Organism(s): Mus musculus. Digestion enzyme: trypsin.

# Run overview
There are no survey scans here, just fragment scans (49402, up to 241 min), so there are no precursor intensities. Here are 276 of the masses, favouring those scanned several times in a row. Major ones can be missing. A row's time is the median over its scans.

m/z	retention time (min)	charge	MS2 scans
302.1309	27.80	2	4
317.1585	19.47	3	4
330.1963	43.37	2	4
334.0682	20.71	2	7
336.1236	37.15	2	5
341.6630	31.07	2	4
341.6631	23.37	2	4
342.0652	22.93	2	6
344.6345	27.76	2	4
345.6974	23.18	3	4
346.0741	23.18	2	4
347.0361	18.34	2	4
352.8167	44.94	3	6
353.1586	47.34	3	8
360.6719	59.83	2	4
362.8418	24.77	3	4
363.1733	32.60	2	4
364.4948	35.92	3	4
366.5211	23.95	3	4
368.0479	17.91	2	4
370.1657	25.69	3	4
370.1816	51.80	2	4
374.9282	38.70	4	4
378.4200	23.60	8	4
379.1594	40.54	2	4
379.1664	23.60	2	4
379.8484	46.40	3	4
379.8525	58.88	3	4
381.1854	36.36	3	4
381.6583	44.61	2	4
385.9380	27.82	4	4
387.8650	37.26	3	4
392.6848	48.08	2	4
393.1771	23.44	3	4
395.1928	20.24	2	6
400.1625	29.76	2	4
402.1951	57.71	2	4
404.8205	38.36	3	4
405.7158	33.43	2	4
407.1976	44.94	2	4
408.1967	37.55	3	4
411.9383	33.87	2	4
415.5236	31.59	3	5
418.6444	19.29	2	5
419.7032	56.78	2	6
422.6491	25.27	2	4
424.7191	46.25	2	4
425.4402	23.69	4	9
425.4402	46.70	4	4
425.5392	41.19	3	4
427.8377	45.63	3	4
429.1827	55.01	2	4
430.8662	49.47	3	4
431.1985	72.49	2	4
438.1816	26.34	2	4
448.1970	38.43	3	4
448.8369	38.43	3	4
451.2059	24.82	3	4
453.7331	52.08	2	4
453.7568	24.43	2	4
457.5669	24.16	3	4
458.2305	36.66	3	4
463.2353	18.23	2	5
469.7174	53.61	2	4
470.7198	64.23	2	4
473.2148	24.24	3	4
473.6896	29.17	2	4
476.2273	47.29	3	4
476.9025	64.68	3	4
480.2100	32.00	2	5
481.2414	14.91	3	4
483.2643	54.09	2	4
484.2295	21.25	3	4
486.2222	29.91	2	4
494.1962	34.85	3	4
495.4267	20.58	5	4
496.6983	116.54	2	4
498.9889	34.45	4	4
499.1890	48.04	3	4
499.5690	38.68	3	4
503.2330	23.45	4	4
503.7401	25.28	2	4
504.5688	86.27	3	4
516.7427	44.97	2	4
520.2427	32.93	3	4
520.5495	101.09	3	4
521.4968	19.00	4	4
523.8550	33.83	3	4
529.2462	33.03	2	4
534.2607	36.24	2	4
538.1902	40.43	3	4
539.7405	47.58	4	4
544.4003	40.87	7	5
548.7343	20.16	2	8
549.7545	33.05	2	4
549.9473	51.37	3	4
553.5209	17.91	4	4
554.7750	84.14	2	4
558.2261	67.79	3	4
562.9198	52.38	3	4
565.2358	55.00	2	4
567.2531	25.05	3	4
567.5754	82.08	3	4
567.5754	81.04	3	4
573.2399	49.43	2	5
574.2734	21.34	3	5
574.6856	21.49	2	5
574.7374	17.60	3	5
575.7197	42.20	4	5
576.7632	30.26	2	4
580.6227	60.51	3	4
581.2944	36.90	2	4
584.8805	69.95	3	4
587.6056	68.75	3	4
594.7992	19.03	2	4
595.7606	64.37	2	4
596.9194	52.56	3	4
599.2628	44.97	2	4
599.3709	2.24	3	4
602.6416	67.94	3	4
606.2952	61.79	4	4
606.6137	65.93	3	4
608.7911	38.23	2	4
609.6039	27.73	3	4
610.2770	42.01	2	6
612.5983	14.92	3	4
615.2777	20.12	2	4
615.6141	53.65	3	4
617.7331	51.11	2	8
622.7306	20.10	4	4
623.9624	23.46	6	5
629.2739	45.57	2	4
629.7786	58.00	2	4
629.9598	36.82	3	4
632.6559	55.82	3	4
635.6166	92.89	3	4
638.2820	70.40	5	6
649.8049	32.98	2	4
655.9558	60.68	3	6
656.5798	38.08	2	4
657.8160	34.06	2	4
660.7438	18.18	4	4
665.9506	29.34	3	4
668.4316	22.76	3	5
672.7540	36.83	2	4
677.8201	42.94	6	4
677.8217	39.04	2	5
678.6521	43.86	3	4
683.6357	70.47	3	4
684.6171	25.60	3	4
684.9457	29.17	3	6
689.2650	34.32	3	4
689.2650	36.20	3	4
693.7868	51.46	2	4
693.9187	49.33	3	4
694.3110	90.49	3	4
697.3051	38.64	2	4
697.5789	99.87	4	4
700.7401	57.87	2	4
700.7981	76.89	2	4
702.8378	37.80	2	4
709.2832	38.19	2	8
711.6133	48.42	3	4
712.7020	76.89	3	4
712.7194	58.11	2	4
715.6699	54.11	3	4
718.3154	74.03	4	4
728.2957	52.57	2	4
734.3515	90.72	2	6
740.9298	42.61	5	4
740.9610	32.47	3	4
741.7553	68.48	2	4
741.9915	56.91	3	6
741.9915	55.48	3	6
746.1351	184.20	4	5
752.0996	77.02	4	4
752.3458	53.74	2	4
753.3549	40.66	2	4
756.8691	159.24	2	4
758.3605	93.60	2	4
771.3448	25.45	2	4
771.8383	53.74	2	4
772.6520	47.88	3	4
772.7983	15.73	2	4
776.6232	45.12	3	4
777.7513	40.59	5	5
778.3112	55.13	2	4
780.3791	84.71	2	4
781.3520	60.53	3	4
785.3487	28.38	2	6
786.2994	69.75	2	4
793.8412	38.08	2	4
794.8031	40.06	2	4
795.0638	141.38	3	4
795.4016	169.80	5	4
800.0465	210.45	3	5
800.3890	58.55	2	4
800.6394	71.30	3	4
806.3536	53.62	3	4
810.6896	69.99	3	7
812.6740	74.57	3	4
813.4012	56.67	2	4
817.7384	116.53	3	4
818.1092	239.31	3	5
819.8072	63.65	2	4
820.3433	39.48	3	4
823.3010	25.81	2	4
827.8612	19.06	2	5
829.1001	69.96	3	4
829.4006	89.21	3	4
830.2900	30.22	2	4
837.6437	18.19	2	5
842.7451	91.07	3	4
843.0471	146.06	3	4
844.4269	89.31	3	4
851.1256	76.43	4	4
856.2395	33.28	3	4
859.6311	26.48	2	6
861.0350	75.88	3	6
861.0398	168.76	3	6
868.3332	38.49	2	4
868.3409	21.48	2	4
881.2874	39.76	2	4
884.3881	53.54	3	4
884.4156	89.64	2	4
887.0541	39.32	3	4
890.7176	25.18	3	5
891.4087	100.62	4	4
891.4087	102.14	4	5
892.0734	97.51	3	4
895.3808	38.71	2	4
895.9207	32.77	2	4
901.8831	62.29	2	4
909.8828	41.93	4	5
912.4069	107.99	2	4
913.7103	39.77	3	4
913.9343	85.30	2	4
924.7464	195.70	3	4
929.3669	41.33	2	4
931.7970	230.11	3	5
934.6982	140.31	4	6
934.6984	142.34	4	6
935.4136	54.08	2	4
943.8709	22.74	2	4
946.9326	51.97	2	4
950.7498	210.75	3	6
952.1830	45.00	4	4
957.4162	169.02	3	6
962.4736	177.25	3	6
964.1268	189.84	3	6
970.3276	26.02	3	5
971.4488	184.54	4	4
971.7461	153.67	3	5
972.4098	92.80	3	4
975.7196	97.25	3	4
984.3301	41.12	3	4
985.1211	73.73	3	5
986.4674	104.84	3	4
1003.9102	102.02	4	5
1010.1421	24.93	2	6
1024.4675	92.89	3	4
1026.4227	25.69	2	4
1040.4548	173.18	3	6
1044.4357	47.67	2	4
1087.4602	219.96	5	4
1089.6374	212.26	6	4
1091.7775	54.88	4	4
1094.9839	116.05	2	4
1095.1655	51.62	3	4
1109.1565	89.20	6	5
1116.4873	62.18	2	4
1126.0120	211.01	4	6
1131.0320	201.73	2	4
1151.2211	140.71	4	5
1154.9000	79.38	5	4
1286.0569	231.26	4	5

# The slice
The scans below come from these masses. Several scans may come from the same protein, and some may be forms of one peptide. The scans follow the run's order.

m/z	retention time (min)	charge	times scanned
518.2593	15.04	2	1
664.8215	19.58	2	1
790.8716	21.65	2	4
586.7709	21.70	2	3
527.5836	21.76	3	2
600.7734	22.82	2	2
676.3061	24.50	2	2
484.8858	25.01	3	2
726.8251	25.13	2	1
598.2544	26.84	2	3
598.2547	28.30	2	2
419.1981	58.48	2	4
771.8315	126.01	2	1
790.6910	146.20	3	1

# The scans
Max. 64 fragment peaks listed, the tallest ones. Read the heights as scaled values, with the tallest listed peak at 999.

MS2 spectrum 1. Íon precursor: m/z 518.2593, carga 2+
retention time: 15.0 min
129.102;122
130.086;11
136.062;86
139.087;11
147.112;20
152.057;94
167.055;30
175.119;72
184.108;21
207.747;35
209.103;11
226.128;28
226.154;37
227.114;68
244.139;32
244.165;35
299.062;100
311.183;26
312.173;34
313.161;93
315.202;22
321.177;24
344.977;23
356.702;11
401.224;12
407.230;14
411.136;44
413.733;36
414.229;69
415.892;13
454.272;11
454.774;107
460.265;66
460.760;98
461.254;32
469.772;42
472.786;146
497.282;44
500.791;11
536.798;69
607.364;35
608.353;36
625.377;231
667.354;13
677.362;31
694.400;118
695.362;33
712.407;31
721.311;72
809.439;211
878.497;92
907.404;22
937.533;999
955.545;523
Suggested sequence: SRS(ph)PGRAPK (prob. 0.95); else S(ph)RSPGRAPK (prob. 0.05)
These differ only in where the modification sits.
Peak labels for the leading candidate: 625.377 y6; 129.102 y1-H2O; 694.400 y7-H3PO4; 313.161 b3-H3PO4; 721.311 b6; 227.114 b2-NH3; 411.136 b3; 226.154 y2-H2O; 608.353 y6-NH3; 244.165 y2; 312.173 b6-H3PO4 2+; 244.139 b2; 226.128 b2-H2O; 315.202 y3; 147.112 y1; 454.272 y4-NH3; 130.086 y1-NH3

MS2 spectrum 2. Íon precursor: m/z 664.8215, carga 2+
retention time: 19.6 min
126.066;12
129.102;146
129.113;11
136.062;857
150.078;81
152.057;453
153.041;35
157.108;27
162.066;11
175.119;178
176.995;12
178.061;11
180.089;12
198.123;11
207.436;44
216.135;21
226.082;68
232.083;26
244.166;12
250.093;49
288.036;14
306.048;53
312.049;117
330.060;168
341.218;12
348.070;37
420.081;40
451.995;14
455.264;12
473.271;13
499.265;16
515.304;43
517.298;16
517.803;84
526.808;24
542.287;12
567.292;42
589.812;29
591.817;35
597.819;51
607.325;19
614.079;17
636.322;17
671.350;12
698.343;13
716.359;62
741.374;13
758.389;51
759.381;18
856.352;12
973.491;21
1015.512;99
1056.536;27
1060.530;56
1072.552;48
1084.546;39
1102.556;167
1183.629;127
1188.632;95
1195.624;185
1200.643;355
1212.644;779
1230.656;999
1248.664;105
Suggested sequence: KSGSISSS(ph)PSRR (prob. 0.60); else KSGSISS(ph)SPSRR (prob. 0.20); else KSGSIS(ph)SSPSRR (prob. 0.10); else something unlisted (prob. 0.10)
These differ only in where the modification sits.
Peak labels for the leading candidate: 175.119 y1; 1102.556 y11-H3PO4; 716.359 b8-H3PO4; 758.389 y7-H3PO4; 515.304 y4; 157.108 y1-H2O; 1056.536 b11-H3PO4; 216.135 b2; 473.271 b5; 542.287 b6-H2O; 671.350 y6-H3PO4; 455.264 b5-H2O; 129.113 immonium R; 198.123 b2-H2O

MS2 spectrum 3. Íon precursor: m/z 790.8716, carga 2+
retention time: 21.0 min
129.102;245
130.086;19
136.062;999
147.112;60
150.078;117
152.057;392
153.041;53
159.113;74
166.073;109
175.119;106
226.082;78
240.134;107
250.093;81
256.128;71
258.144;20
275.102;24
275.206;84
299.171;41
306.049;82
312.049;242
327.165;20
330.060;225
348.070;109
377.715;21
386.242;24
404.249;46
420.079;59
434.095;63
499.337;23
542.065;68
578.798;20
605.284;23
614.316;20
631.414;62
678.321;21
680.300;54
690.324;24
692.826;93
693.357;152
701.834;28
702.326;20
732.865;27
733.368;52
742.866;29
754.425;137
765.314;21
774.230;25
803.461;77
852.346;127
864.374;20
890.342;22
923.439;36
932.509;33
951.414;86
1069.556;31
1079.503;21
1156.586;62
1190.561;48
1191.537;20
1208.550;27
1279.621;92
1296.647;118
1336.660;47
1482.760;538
Suggested sequence: S(ph)VSASHEGDVKEKK (prob. 0.75); else SVS(ph)ASHEGDVKEKK (prob. 0.25)
These differ only in where the modification sits.
Peak labels for the leading candidate: 129.102 y1-H2O; 852.346 b9-H3PO4; 1296.647 y12-H2O; 951.414 b10-H3PO4; 275.206 y2; 803.461 y7; 256.128 b3-H3PO4; 631.414 y5; 1156.586 y10; 147.112 y1; 680.300 b7-H3PO4; 1336.660 b13-H3PO4; 404.249 y3; 932.509 y8; 1069.556 y9; 1208.550 b12-H3PO4; 386.242 y3-H2O; 1079.503 b11-H3PO4; 578.798 y10 2+; 327.165 b4-H3PO4; 614.316 y11 2+; 130.086 y1-NH3

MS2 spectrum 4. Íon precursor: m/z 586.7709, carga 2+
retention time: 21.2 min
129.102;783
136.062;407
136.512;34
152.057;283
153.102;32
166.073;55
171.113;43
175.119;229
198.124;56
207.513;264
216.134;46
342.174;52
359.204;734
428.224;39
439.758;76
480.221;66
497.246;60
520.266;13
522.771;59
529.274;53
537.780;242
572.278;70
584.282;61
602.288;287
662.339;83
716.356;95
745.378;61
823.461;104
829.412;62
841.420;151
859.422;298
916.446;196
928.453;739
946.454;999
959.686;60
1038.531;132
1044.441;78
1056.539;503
Suggested sequence: KSGSISSS(ph)PSR (prob. 0.85); else KSGSIS(ph)SSPSR (prob. 0.05); else KSGSISS(ph)SPSR (prob. 0.05)
These differ only in where the modification sits.
Peak labels for the leading candidate: 946.454 y10-H3PO4; 359.204 y3; 859.422 y9-H3PO4; 602.288 y6-H3PO4; 537.780 precursor-H3PO4 2+; 175.119 y1; 716.356 b8-H3PO4; 1044.441 y10; 198.124 b2-H2O; 342.174 b4-H2O; 216.134 b2; 428.224 y4-H3PO4

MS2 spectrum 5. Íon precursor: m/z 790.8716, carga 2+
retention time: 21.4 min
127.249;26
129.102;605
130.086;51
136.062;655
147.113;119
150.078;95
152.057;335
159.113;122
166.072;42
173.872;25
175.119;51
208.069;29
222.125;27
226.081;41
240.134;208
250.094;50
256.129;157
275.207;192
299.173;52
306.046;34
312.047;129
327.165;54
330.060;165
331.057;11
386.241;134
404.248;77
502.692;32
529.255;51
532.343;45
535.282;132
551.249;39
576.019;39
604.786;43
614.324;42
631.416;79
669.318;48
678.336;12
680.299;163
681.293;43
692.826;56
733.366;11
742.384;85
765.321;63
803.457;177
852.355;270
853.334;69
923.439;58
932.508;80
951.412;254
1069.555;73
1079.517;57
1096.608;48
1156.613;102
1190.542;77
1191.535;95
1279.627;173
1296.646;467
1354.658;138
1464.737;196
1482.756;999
Suggested sequence: SVS(ph)ASHEGDVKEKK (prob. 0.50); else S(ph)VSASHEGDVKEKK (prob. 0.50)
These differ only in where the modification sits.
Peak labels for the leading candidate: 129.102 y1-H2O; 1296.646 y12-H3PO4; 852.355 b9-H3PO4; 951.412 b10-H3PO4; 275.207 y2; 803.457 y7; 680.299 b7-H3PO4; 256.129 b3-H3PO4; 386.241 y3-H2O; 535.282 y9 2+; 159.113 a2; 147.113 y1; 1156.613 y10; 932.508 y8; 631.416 y5; 404.248 y3; 1069.555 y9; 1079.517 b11-H3PO4; 327.165 b4-H3PO4; 130.086 y1-NH3; 532.343 y4; 604.786 b12-H3PO4 2+; 614.324 y11 2+; 551.249 b6-H3PO4

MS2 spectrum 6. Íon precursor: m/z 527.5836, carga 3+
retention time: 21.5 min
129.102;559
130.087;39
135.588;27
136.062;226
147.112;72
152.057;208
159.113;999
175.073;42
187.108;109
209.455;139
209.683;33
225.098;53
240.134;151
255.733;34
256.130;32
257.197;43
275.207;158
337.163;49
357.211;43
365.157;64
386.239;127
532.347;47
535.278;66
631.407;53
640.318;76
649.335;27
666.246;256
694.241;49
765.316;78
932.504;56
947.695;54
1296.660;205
Suggested sequence: SVS(ph)ASHEGDVKEKK (prob. 0.75); else SVSAS(ph)HEGDVKEKK (prob. 0.20)
These differ only in where the modification sits.
Peak labels for the leading candidate: 159.113 a2; 129.102 y1-H2O; 1296.660 y12-H3PO4; 275.207 y2; 386.239 y3-H2O; 187.108 b2; 147.112 y1; 535.278 y9 2+; 932.504 y8; 631.407 y5; 225.098 SH internal; 532.347 y4; 357.211 VKE internal; 257.197 y2-H2O; 130.087 y1-NH3; 256.130 b3-H3PO4

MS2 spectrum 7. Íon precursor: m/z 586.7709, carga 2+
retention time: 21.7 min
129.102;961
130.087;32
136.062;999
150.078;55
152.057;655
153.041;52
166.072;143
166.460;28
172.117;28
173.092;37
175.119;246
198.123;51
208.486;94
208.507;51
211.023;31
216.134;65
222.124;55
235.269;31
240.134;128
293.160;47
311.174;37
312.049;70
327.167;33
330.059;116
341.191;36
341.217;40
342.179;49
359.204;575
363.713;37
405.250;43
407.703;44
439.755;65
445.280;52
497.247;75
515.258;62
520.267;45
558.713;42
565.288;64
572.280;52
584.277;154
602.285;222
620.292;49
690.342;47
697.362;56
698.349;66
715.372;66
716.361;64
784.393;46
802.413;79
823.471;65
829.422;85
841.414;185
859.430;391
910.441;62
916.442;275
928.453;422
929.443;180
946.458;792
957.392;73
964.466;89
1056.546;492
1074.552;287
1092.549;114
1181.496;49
Same precursor as scan 4 and at about the same time. The peaks in common include scan 4's b2, y1 and y3.
Suggested sequence: KSGSISSS(ph)PSR (prob. 0.75); else KSGSISS(ph)SPSR (prob. 0.15)
These differ only in where the modification sits.
Peak labels for the leading candidate: 946.458 y10-H3PO4; 359.204 y3; 859.430 y9-H3PO4; 175.119 y1; 602.285 y6-H3PO4; 802.413 y8-H3PO4; 957.392 y9; 715.372 y7-H3PO4; 216.134 b2; 716.361 b8-H3PO4; 515.258 y5-H3PO4; 198.123 b2-H2O; 342.179 b4-H2O; 341.191 y3-H2O

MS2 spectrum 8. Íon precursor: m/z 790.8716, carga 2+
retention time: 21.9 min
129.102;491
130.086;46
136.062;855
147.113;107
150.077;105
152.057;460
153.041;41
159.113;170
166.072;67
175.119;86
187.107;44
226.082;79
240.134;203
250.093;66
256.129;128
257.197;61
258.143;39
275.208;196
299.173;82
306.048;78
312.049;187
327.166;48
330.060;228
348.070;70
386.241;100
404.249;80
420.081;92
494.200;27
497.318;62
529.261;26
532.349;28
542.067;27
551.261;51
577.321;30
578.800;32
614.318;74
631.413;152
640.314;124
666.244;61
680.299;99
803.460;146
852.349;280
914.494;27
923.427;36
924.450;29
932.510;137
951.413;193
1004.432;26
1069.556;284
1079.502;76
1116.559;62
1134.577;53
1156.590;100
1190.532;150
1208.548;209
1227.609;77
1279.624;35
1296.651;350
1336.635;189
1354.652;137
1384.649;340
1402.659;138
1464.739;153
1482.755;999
Suggested sequence: SVS(ph)ASHEGDVKEKK (prob. 0.95)
Peak labels: 129.102 y1-H2O; 1296.651 y12-H3PO4; 1069.556 y9; 852.349 b9-H3PO4; 1208.548 b12-H3PO4; 275.208 y2; 951.413 b10-H3PO4; 1336.635 b13-H3PO4; 159.113 a2; 631.413 y5; 803.460 y7; 932.510 y8; 256.129 b3-H3PO4; 147.113 y1; 386.241 y3-H2O; 1156.590 y10; 680.299 b7-H3PO4; 404.249 y3; 1079.502 b11-H3PO4; 614.318 y11 2+; 257.197 y2-H2O; 551.261 b6-H3PO4; 327.166 b4-H3PO4; 130.086 y1-NH3; 187.107 b2; 578.800 y10 2+; 532.349 y4; 914.494 y8-H2O

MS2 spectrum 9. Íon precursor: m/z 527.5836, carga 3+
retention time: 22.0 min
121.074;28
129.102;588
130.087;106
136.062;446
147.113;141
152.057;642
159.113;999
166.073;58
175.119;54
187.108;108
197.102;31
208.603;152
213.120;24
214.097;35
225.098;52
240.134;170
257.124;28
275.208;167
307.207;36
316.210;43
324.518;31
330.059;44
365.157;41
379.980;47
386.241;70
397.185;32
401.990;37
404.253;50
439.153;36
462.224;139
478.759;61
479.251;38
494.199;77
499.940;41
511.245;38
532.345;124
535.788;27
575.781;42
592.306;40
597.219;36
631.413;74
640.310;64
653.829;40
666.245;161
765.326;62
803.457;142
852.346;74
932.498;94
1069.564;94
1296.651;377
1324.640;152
The same neutral mass as scan 8, at another charge and at about the same time. Recurring here: scan 8's y1, y2, y3, y4, y5, y7, y8 and y9.
Suggested sequence: SVS(ph)ASHEGDVKEKK (prob. 0.75); else SVSAS(ph)HEGDVKEKK (prob. 0.20)
These differ only in where the modification sits.
Peak labels for the leading candidate: 159.113 a2; 129.102 y1-H2O; 1296.651 y12-H3PO4; 275.208 y2; 803.457 y7; 147.113 y1; 532.345 y4; 187.108 b2; 130.087 y1-NH3; 932.498 y8; 1069.564 y9; 852.346 b9-H3PO4; 631.413 y5; 386.241 y3-H2O; 225.098 SH internal; 404.253 y3; 316.210 y5 2+; 307.207 y5-H2O 2+; 197.102 SH-CO internal

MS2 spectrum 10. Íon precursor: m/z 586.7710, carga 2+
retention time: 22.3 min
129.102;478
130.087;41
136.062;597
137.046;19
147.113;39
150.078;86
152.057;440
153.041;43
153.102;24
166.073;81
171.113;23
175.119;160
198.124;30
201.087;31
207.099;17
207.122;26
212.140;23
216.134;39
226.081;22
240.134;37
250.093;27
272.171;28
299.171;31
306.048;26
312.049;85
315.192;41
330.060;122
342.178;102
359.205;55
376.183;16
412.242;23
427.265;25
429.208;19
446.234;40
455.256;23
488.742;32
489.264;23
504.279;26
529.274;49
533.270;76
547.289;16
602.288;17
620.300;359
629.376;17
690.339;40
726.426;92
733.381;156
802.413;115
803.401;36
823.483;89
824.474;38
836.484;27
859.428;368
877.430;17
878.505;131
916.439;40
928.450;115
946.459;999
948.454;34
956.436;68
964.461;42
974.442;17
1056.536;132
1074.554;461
The same precursor as scan 4. A modification may sit on another residue here, which would move the fragments between the two sites. Recurring here: scan 4's b2, y1 and y3.
Suggested sequence: KSGS(ph)ISSSPSR (prob. 0.98)
Peak labels: 946.459 y10-H3PO4; 859.428 y9-H3PO4; 620.300 y6; 175.119 y1; 733.381 y7; 802.413 y8-H3PO4; 342.178 b4-H3PO4; 533.270 y5; 359.205 y3; 446.234 y4; 216.134 b2; 198.124 b2-H2O; 455.256 b5-H3PO4; 429.208 y4-NH3; 602.288 y6-H2O

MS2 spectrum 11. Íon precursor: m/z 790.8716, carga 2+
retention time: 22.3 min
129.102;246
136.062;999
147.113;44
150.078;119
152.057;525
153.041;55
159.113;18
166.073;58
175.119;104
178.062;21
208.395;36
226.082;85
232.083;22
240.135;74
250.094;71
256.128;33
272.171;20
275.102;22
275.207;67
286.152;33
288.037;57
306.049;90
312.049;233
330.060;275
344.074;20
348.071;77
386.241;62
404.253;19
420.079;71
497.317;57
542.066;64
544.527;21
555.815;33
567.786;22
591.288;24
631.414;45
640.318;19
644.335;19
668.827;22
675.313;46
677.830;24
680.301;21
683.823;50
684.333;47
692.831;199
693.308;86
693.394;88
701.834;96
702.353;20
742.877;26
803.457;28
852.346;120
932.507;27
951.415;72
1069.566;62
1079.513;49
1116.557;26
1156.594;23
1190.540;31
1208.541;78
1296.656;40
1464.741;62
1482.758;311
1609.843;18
Same precursor as scan 8 and at about the same time. A modification may sit on another residue here, which would move the fragments between the two sites. Shared peaks include that scan's y1, y2, y3, y5, y7, y8, y9 and y10.
Suggested sequence: S(ph)VSASHEGDVKEKK (prob. 0.75); else SVS(ph)ASHEGDVKEKK (prob. 0.15)
These differ only in where the modification sits.
Peak labels for the leading candidate: 129.102 y1-H2O; 852.346 b9-H3PO4; 1208.541 b12-H3PO4; 951.415 b10-H3PO4; 275.207 y2; 386.241 y3-H2O; 1069.566 y9; 1079.513 b11-H3PO4; 631.414 y5; 147.113 y1; 1296.656 y12-H2O; 256.128 b3-H3PO4; 803.457 y7; 932.507 y8; 1156.594 y10; 668.827 b13-H3PO4 2+; 680.301 b7-H3PO4; 404.253 y3

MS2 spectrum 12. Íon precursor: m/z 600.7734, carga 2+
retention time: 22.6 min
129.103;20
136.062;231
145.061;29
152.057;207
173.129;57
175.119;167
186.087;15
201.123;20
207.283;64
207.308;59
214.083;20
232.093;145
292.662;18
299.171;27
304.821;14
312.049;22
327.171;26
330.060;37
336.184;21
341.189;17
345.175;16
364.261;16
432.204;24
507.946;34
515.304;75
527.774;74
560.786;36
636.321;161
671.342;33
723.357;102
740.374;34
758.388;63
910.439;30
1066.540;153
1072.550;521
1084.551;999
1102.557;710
Suggested sequence: SGSISSS(ph)PSRR (prob. 0.80); else SGSISS(ph)SPSRR (prob. 0.10)
These differ only in where the modification sits.
Peak labels for the leading candidate: 175.119 y1; 232.093 b3; 515.304 y4; 758.388 y7-H3PO4; 145.061 b2; 327.171 b4-H2O; 432.204 b5; 336.184 y6-H3PO4 2+; 214.083 b3-H2O; 292.662 y5-H3PO4 2+; 345.175 b4

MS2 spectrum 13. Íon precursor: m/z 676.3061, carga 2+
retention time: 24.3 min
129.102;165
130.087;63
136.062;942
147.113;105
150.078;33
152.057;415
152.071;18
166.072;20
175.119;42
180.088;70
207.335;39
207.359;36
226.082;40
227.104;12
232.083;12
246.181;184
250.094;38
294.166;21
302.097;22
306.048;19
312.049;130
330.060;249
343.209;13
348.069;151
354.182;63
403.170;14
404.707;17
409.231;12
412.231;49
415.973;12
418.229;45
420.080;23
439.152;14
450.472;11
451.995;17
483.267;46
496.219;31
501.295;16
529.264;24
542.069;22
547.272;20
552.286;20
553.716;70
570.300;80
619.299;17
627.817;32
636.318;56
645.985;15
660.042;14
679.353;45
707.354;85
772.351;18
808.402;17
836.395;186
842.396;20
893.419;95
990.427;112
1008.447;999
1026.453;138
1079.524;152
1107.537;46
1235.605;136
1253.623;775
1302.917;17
Suggested sequence: RSVS(ph)ASHEGDVK (prob. 0.98)
Peak labels: 1008.447 b10-H3PO4; 836.395 b8-H3PO4; 246.181 y2; 129.102 y1-H2O; 147.113 y1; 893.419 b9-H3PO4; 707.354 b7-H3PO4; 570.300 b6-H3PO4; 553.716 b10 2+; 130.087 y1-NH3; 354.182 b7-H3PO4 2+; 412.231 b4-H3PO4; 483.267 b5-H3PO4; 418.229 y4; 529.264 y5-H2O; 302.097 EGD internal; 547.272 y5; 842.396 y8; 403.170 b7 2+; 343.209 b3

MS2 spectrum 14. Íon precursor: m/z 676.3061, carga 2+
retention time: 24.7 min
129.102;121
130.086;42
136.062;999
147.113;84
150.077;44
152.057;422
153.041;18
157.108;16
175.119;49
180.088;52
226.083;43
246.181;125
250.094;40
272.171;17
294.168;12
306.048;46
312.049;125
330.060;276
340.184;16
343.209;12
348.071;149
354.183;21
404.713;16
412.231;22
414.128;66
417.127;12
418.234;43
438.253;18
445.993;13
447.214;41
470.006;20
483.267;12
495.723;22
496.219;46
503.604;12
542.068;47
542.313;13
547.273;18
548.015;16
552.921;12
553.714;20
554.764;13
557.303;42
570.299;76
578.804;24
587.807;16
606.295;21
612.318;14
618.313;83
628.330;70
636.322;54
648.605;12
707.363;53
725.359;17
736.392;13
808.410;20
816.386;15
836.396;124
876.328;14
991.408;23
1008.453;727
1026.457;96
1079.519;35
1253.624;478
Same precursor as scan 13 and at about the same time. Shared peaks include scan 13's b3, b10 2+, y1, y2, y4 and y5.
Suggested sequence: RSVS(ph)ASHEGDVK (prob. 0.85); else RSVSAS(ph)HEGDVK (prob. 0.10)
These differ only in where the modification sits.
Peak labels for the leading candidate: 1008.453 b10-H3PO4; 246.181 y2; 836.396 b8-H3PO4; 129.102 y1-H2O; 147.113 y1; 570.299 b6-H3PO4; 707.363 b7-H3PO4; 418.234 y4; 130.086 y1-NH3; 447.214 b9-H3PO4 2+; 991.408 b9; 412.231 b4-H3PO4; 354.183 b7-H3PO4 2+; 553.714 b10 2+; 547.273 y5; 343.209 b3; 483.267 b5-H3PO4

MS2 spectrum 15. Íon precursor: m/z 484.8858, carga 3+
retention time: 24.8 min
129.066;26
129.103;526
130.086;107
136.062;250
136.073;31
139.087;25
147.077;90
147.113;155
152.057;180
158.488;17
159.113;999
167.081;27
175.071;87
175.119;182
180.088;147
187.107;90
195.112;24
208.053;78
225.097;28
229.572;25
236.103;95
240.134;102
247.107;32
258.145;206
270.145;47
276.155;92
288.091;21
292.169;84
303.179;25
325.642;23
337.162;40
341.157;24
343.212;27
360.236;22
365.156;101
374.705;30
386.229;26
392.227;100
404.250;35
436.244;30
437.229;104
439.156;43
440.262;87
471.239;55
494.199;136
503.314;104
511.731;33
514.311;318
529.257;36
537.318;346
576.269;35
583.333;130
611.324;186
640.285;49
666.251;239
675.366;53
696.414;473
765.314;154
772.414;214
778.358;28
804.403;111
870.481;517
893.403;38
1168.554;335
Compared with scan 8, the neutral mass is about 128.09 Da lighter. Recurring here: that scan's b2 and y1. Moved by the same mass: scan 8's y3 to 276.155 (y2 here), y4 to 404.250 (y3 here), y5 to 503.314 (y4 here), y7 to 675.366 (y6 here), y8 to 804.403 (y7 here).
Suggested sequence: SVS(ph)ASHEGDVKEK (prob. 0.60); else SVSAS(ph)HEGDVKEK (prob. 0.35)
These differ only in where the modification sits.
Peak labels for the leading candidate: 159.113 a2; 129.103 y1-H2O; 1168.554 y11-H3PO4; 258.145 y2-H2O; 147.113 y1; 804.403 y7; 130.086 y1-NH3; 503.314 y4; 276.155 y2; 187.107 b2; 471.239 y8 2+; 675.366 y6; 439.156 HEGD internal; 404.250 y3

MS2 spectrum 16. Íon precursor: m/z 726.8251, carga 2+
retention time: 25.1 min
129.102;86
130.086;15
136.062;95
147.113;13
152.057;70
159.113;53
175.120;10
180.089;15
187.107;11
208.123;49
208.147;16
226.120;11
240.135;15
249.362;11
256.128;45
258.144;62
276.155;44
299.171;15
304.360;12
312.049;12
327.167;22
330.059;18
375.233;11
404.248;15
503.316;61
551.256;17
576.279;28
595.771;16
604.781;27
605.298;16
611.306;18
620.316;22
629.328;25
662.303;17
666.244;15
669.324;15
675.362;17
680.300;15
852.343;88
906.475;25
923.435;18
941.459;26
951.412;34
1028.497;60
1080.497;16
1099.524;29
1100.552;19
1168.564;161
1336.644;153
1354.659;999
Against scan 8, the neutral mass is about 128.09 Da lighter. The peaks in common include scan 8's b2 and y1. Moved by the same mass: that scan's y3 to 276.155 (y2 here), y4 to 404.248 (y3 here), y5 to 503.316 (y4 here), y7 to 675.362 (y6 here), y9 to 941.459 (y8 here).
Suggested sequence: SVS(ph)ASHEGDVKEK (prob. 0.95); else S(ph)VSASHEGDVKEK (prob. 0.05)
These differ only in where the modification sits.
Peak labels for the leading candidate: 1168.564 y11-H3PO4; 852.343 b9-H3PO4; 129.102 y1-H2O; 258.144 y2-H2O; 503.316 y4; 1028.497 y9; 159.113 a2; 256.128 b3-H3PO4; 276.155 y2; 951.412 b10-H3PO4; 1099.524 y10; 604.781 b12-H3PO4 2+; 941.459 y8; 327.167 b4-H3PO4; 551.256 b6-H3PO4; 675.362 y6; 680.300 b7-H3PO4; 404.248 y3; 130.086 y1-NH3; 147.113 y1; 187.107 b2

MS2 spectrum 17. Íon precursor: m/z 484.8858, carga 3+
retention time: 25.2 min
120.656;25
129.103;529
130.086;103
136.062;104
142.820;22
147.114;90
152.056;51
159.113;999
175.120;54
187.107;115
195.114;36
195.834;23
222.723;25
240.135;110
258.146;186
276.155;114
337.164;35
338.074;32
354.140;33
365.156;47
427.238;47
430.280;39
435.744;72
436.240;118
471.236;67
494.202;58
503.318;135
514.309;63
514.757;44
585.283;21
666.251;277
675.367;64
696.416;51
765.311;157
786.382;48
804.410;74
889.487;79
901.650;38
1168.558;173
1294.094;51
The same neutral mass as scan 16, in a different charge state and at about the same time. Recurring here: scan 16's b2, y1, y2, y4 and y6.
Suggested sequence: SVS(ph)ASHEGDVKEK (prob. 0.85); else SVSAS(ph)HEGDVKEK (prob. 0.10)
These differ only in where the modification sits.
Peak labels for the leading candidate: 159.113 a2; 129.103 y1-H2O; 258.146 y2-H2O; 1168.558 y11-H3PO4; 503.318 y4; 187.107 b2; 276.155 y2; 130.086 y1-NH3; 147.114 y1; 804.410 y7; 471.236 y8 2+; 675.367 y6; 514.757 y9 2+; 354.140 SHE internal

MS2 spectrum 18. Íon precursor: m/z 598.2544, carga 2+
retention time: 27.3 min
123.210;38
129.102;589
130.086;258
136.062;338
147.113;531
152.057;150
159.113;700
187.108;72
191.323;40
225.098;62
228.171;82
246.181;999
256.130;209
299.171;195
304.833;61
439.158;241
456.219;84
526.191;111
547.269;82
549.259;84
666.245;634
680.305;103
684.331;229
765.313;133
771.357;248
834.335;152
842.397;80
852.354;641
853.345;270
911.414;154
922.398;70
Against scan 13, this peptide measures about 156.10 Da lighter. Shared peaks include scan 13's y1, y2, y5 and y8. Moved by the same mass: scan 13's b3 to 187.108 (b2 here).
Suggested sequence: SVS(ph)ASHEGDVK (prob. 0.98)
Peak labels: 246.181 y2; 159.113 a2; 852.354 b9-H3PO4; 129.102 y1-H2O; 147.113 y1; 130.086 y1-NH3; 771.357 y7; 439.158 HEGD internal; 684.331 y6; 256.130 b3-H3PO4; 911.414 y9-H3PO4; 680.305 b7-H3PO4; 456.219 y9-H3PO4 2+; 549.259 precursor-H3PO4 2+; 228.171 y2-H2O; 547.269 y5; 842.397 y8; 187.108 b2; 225.098 SH internal

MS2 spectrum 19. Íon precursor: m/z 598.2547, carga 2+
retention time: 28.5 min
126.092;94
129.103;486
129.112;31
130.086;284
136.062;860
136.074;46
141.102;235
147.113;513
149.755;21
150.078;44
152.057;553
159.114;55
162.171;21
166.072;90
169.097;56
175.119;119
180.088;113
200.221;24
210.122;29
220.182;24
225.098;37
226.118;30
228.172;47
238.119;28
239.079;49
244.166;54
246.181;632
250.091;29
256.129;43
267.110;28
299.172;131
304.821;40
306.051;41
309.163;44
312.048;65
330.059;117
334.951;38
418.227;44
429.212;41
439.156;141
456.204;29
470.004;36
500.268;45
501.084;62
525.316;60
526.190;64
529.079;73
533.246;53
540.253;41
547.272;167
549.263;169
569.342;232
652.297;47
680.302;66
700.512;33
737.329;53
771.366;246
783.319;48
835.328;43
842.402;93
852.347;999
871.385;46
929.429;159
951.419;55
The same precursor as scan 18. A modification may sit on another residue here, which would move the fragments between the two sites. Shared peaks include that scan's y1, y2, y5, y7 and y8.
Suggested sequence: S(ph)VSASHEGDVK (prob. 0.99)
Peak labels: 852.347 b9-H3PO4; 246.181 y2; 147.113 y1; 129.103 y1-H2O; 130.086 y1-NH3; 771.366 y7; 549.263 precursor-H3PO4 2+; 547.272 y5; 929.429 y9; 439.156 HEGD internal; 842.402 y8; 680.302 b7-H3PO4; 169.097 b2-H3PO4; 951.419 b10-H3PO4; 737.329 b8-H3PO4; 239.079 a2; 228.172 y2-H2O; 418.227 y4; 256.129 b3-H3PO4; 225.098 SH internal; 267.110 HE internal

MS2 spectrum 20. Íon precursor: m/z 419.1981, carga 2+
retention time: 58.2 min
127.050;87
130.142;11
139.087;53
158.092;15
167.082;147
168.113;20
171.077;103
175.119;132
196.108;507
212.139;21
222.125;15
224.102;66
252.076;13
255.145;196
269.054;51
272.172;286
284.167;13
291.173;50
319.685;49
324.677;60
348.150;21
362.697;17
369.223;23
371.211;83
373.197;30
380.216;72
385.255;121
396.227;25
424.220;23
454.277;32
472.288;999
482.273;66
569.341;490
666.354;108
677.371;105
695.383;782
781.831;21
Suggested sequence: TS(ph)PSLPR (prob. 0.98)
Peak labels: 472.288 y4; 569.341 y5; 272.172 y2; 255.145 y2-NH3; 175.119 y1; 385.255 y3; 171.077 b2-H3PO4; 269.054 b2; 319.685 y6-H3PO4 2+; 454.277 y4-H2O; 158.092 y1-NH3

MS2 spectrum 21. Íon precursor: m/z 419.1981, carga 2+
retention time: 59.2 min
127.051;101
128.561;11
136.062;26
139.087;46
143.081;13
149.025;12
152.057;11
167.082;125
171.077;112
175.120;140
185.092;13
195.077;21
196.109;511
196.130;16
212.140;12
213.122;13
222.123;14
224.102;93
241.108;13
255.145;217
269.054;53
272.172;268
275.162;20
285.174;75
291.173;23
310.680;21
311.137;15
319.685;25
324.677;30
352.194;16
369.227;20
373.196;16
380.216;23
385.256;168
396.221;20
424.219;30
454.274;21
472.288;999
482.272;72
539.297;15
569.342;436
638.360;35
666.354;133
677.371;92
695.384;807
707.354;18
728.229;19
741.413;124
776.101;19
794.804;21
The same precursor as scan 20. Recurring here: that scan's b2, y1, y2, y3, y4 and y5.
Suggested sequence: TS(ph)PSLPR (prob. 0.98)
Peak labels: 472.288 y4; 569.342 y5; 272.172 y2; 255.145 y2-NH3; 385.256 y3; 175.120 y1; 167.082 PS-H2O internal; 171.077 b2-H3PO4; 285.174 y5 2+; 269.054 b2; 638.360 y6-H3PO4; 319.685 y6-H3PO4 2+; 454.274 y4-H2O; 185.092 PS internal

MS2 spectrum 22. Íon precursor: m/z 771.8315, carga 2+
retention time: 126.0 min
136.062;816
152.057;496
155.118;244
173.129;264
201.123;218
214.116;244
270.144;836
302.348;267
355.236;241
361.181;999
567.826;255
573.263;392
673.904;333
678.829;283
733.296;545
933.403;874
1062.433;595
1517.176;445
Suggested sequence: SLS(ph)IESLC(cam)PDEGR (prob. 0.90); else S(ph)LSIESLC(cam)PDEGR (prob. 0.05)
These differ only in where the modification sits.
Peak labels for the leading candidate: 361.181 y3; 933.403 y8; 270.144 b3-H3PO4; 1062.433 y9; 733.296 y6; 573.263 y5; 173.129 a2; 201.123 b2

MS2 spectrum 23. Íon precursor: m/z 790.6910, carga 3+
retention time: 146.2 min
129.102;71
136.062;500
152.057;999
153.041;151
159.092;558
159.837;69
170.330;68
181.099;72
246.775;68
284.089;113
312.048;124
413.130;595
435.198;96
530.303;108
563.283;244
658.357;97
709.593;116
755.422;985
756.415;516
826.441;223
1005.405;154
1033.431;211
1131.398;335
Suggested sequence: RYDS(ph)DDDLAWNIAPQGLQGR (prob. 0.90)
Peak labels: 755.422 y7; 159.092 immonium W; 1131.398 b9; 826.441 y8; 1033.431 b9-H3PO4; 530.303 y5; 658.357 y6; 435.198 b3

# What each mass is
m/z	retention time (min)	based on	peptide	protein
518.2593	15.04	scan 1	SRS(ph)PGRAPK (site uncertain)	Lbr
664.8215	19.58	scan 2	KSGSISSS(ph)PSRR (site uncertain)	Lbr
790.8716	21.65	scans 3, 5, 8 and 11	SVS(ph)ASHEGDVKEKK	Lbr
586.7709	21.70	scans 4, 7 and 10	KSGS(ph)ISSSPSR	Lbr
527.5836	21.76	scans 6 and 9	SVS(ph)ASHEGDVKEKK (site uncertain)	Lbr
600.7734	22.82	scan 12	SGSISSS(ph)PSRR (site uncertain)	Lbr
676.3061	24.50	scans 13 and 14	RSVS(ph)ASHEGDVK	Lbr
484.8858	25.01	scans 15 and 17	SVS(ph)ASHEGDVKEK (site uncertain)	Lbr
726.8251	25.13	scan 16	SVS(ph)ASHEGDVKEK (site uncertain)	Lbr
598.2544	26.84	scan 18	SVS(ph)ASHEGDVK	Lbr
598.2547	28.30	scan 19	S(ph)VSASHEGDVK	Lbr
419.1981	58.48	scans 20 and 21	TS(ph)PSLPR	Integral membrane protein GPR137B (Q8C7F6)
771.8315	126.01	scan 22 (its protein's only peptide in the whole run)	SLS(ph)IESLC(cam)PDEGR (site uncertain)	Stard8 (rests on one peptide)
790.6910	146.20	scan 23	RYDS(ph)DDDLAWNIAPQGLQGR	Integral membrane protein GPR137B (Q8C7F6)

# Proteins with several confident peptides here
- Scans 1, 2, 3, 4, 5, 6, 7, 8, 9, 10, 11, 12, 13, 14, 15, 16, 17, 18 and 19: 8 peptides of Delta(14)-sterol reductase LBR (Lbr, Q3U9G9). These scans cover residues 64-75, 88-96 and 100-114 of its 626 residues.
- Scans 20, 21 and 23: 2 peptides of Integral membrane protein GPR137B (Q8C7F6). These scans cover residues 330-356 of its 393 residues.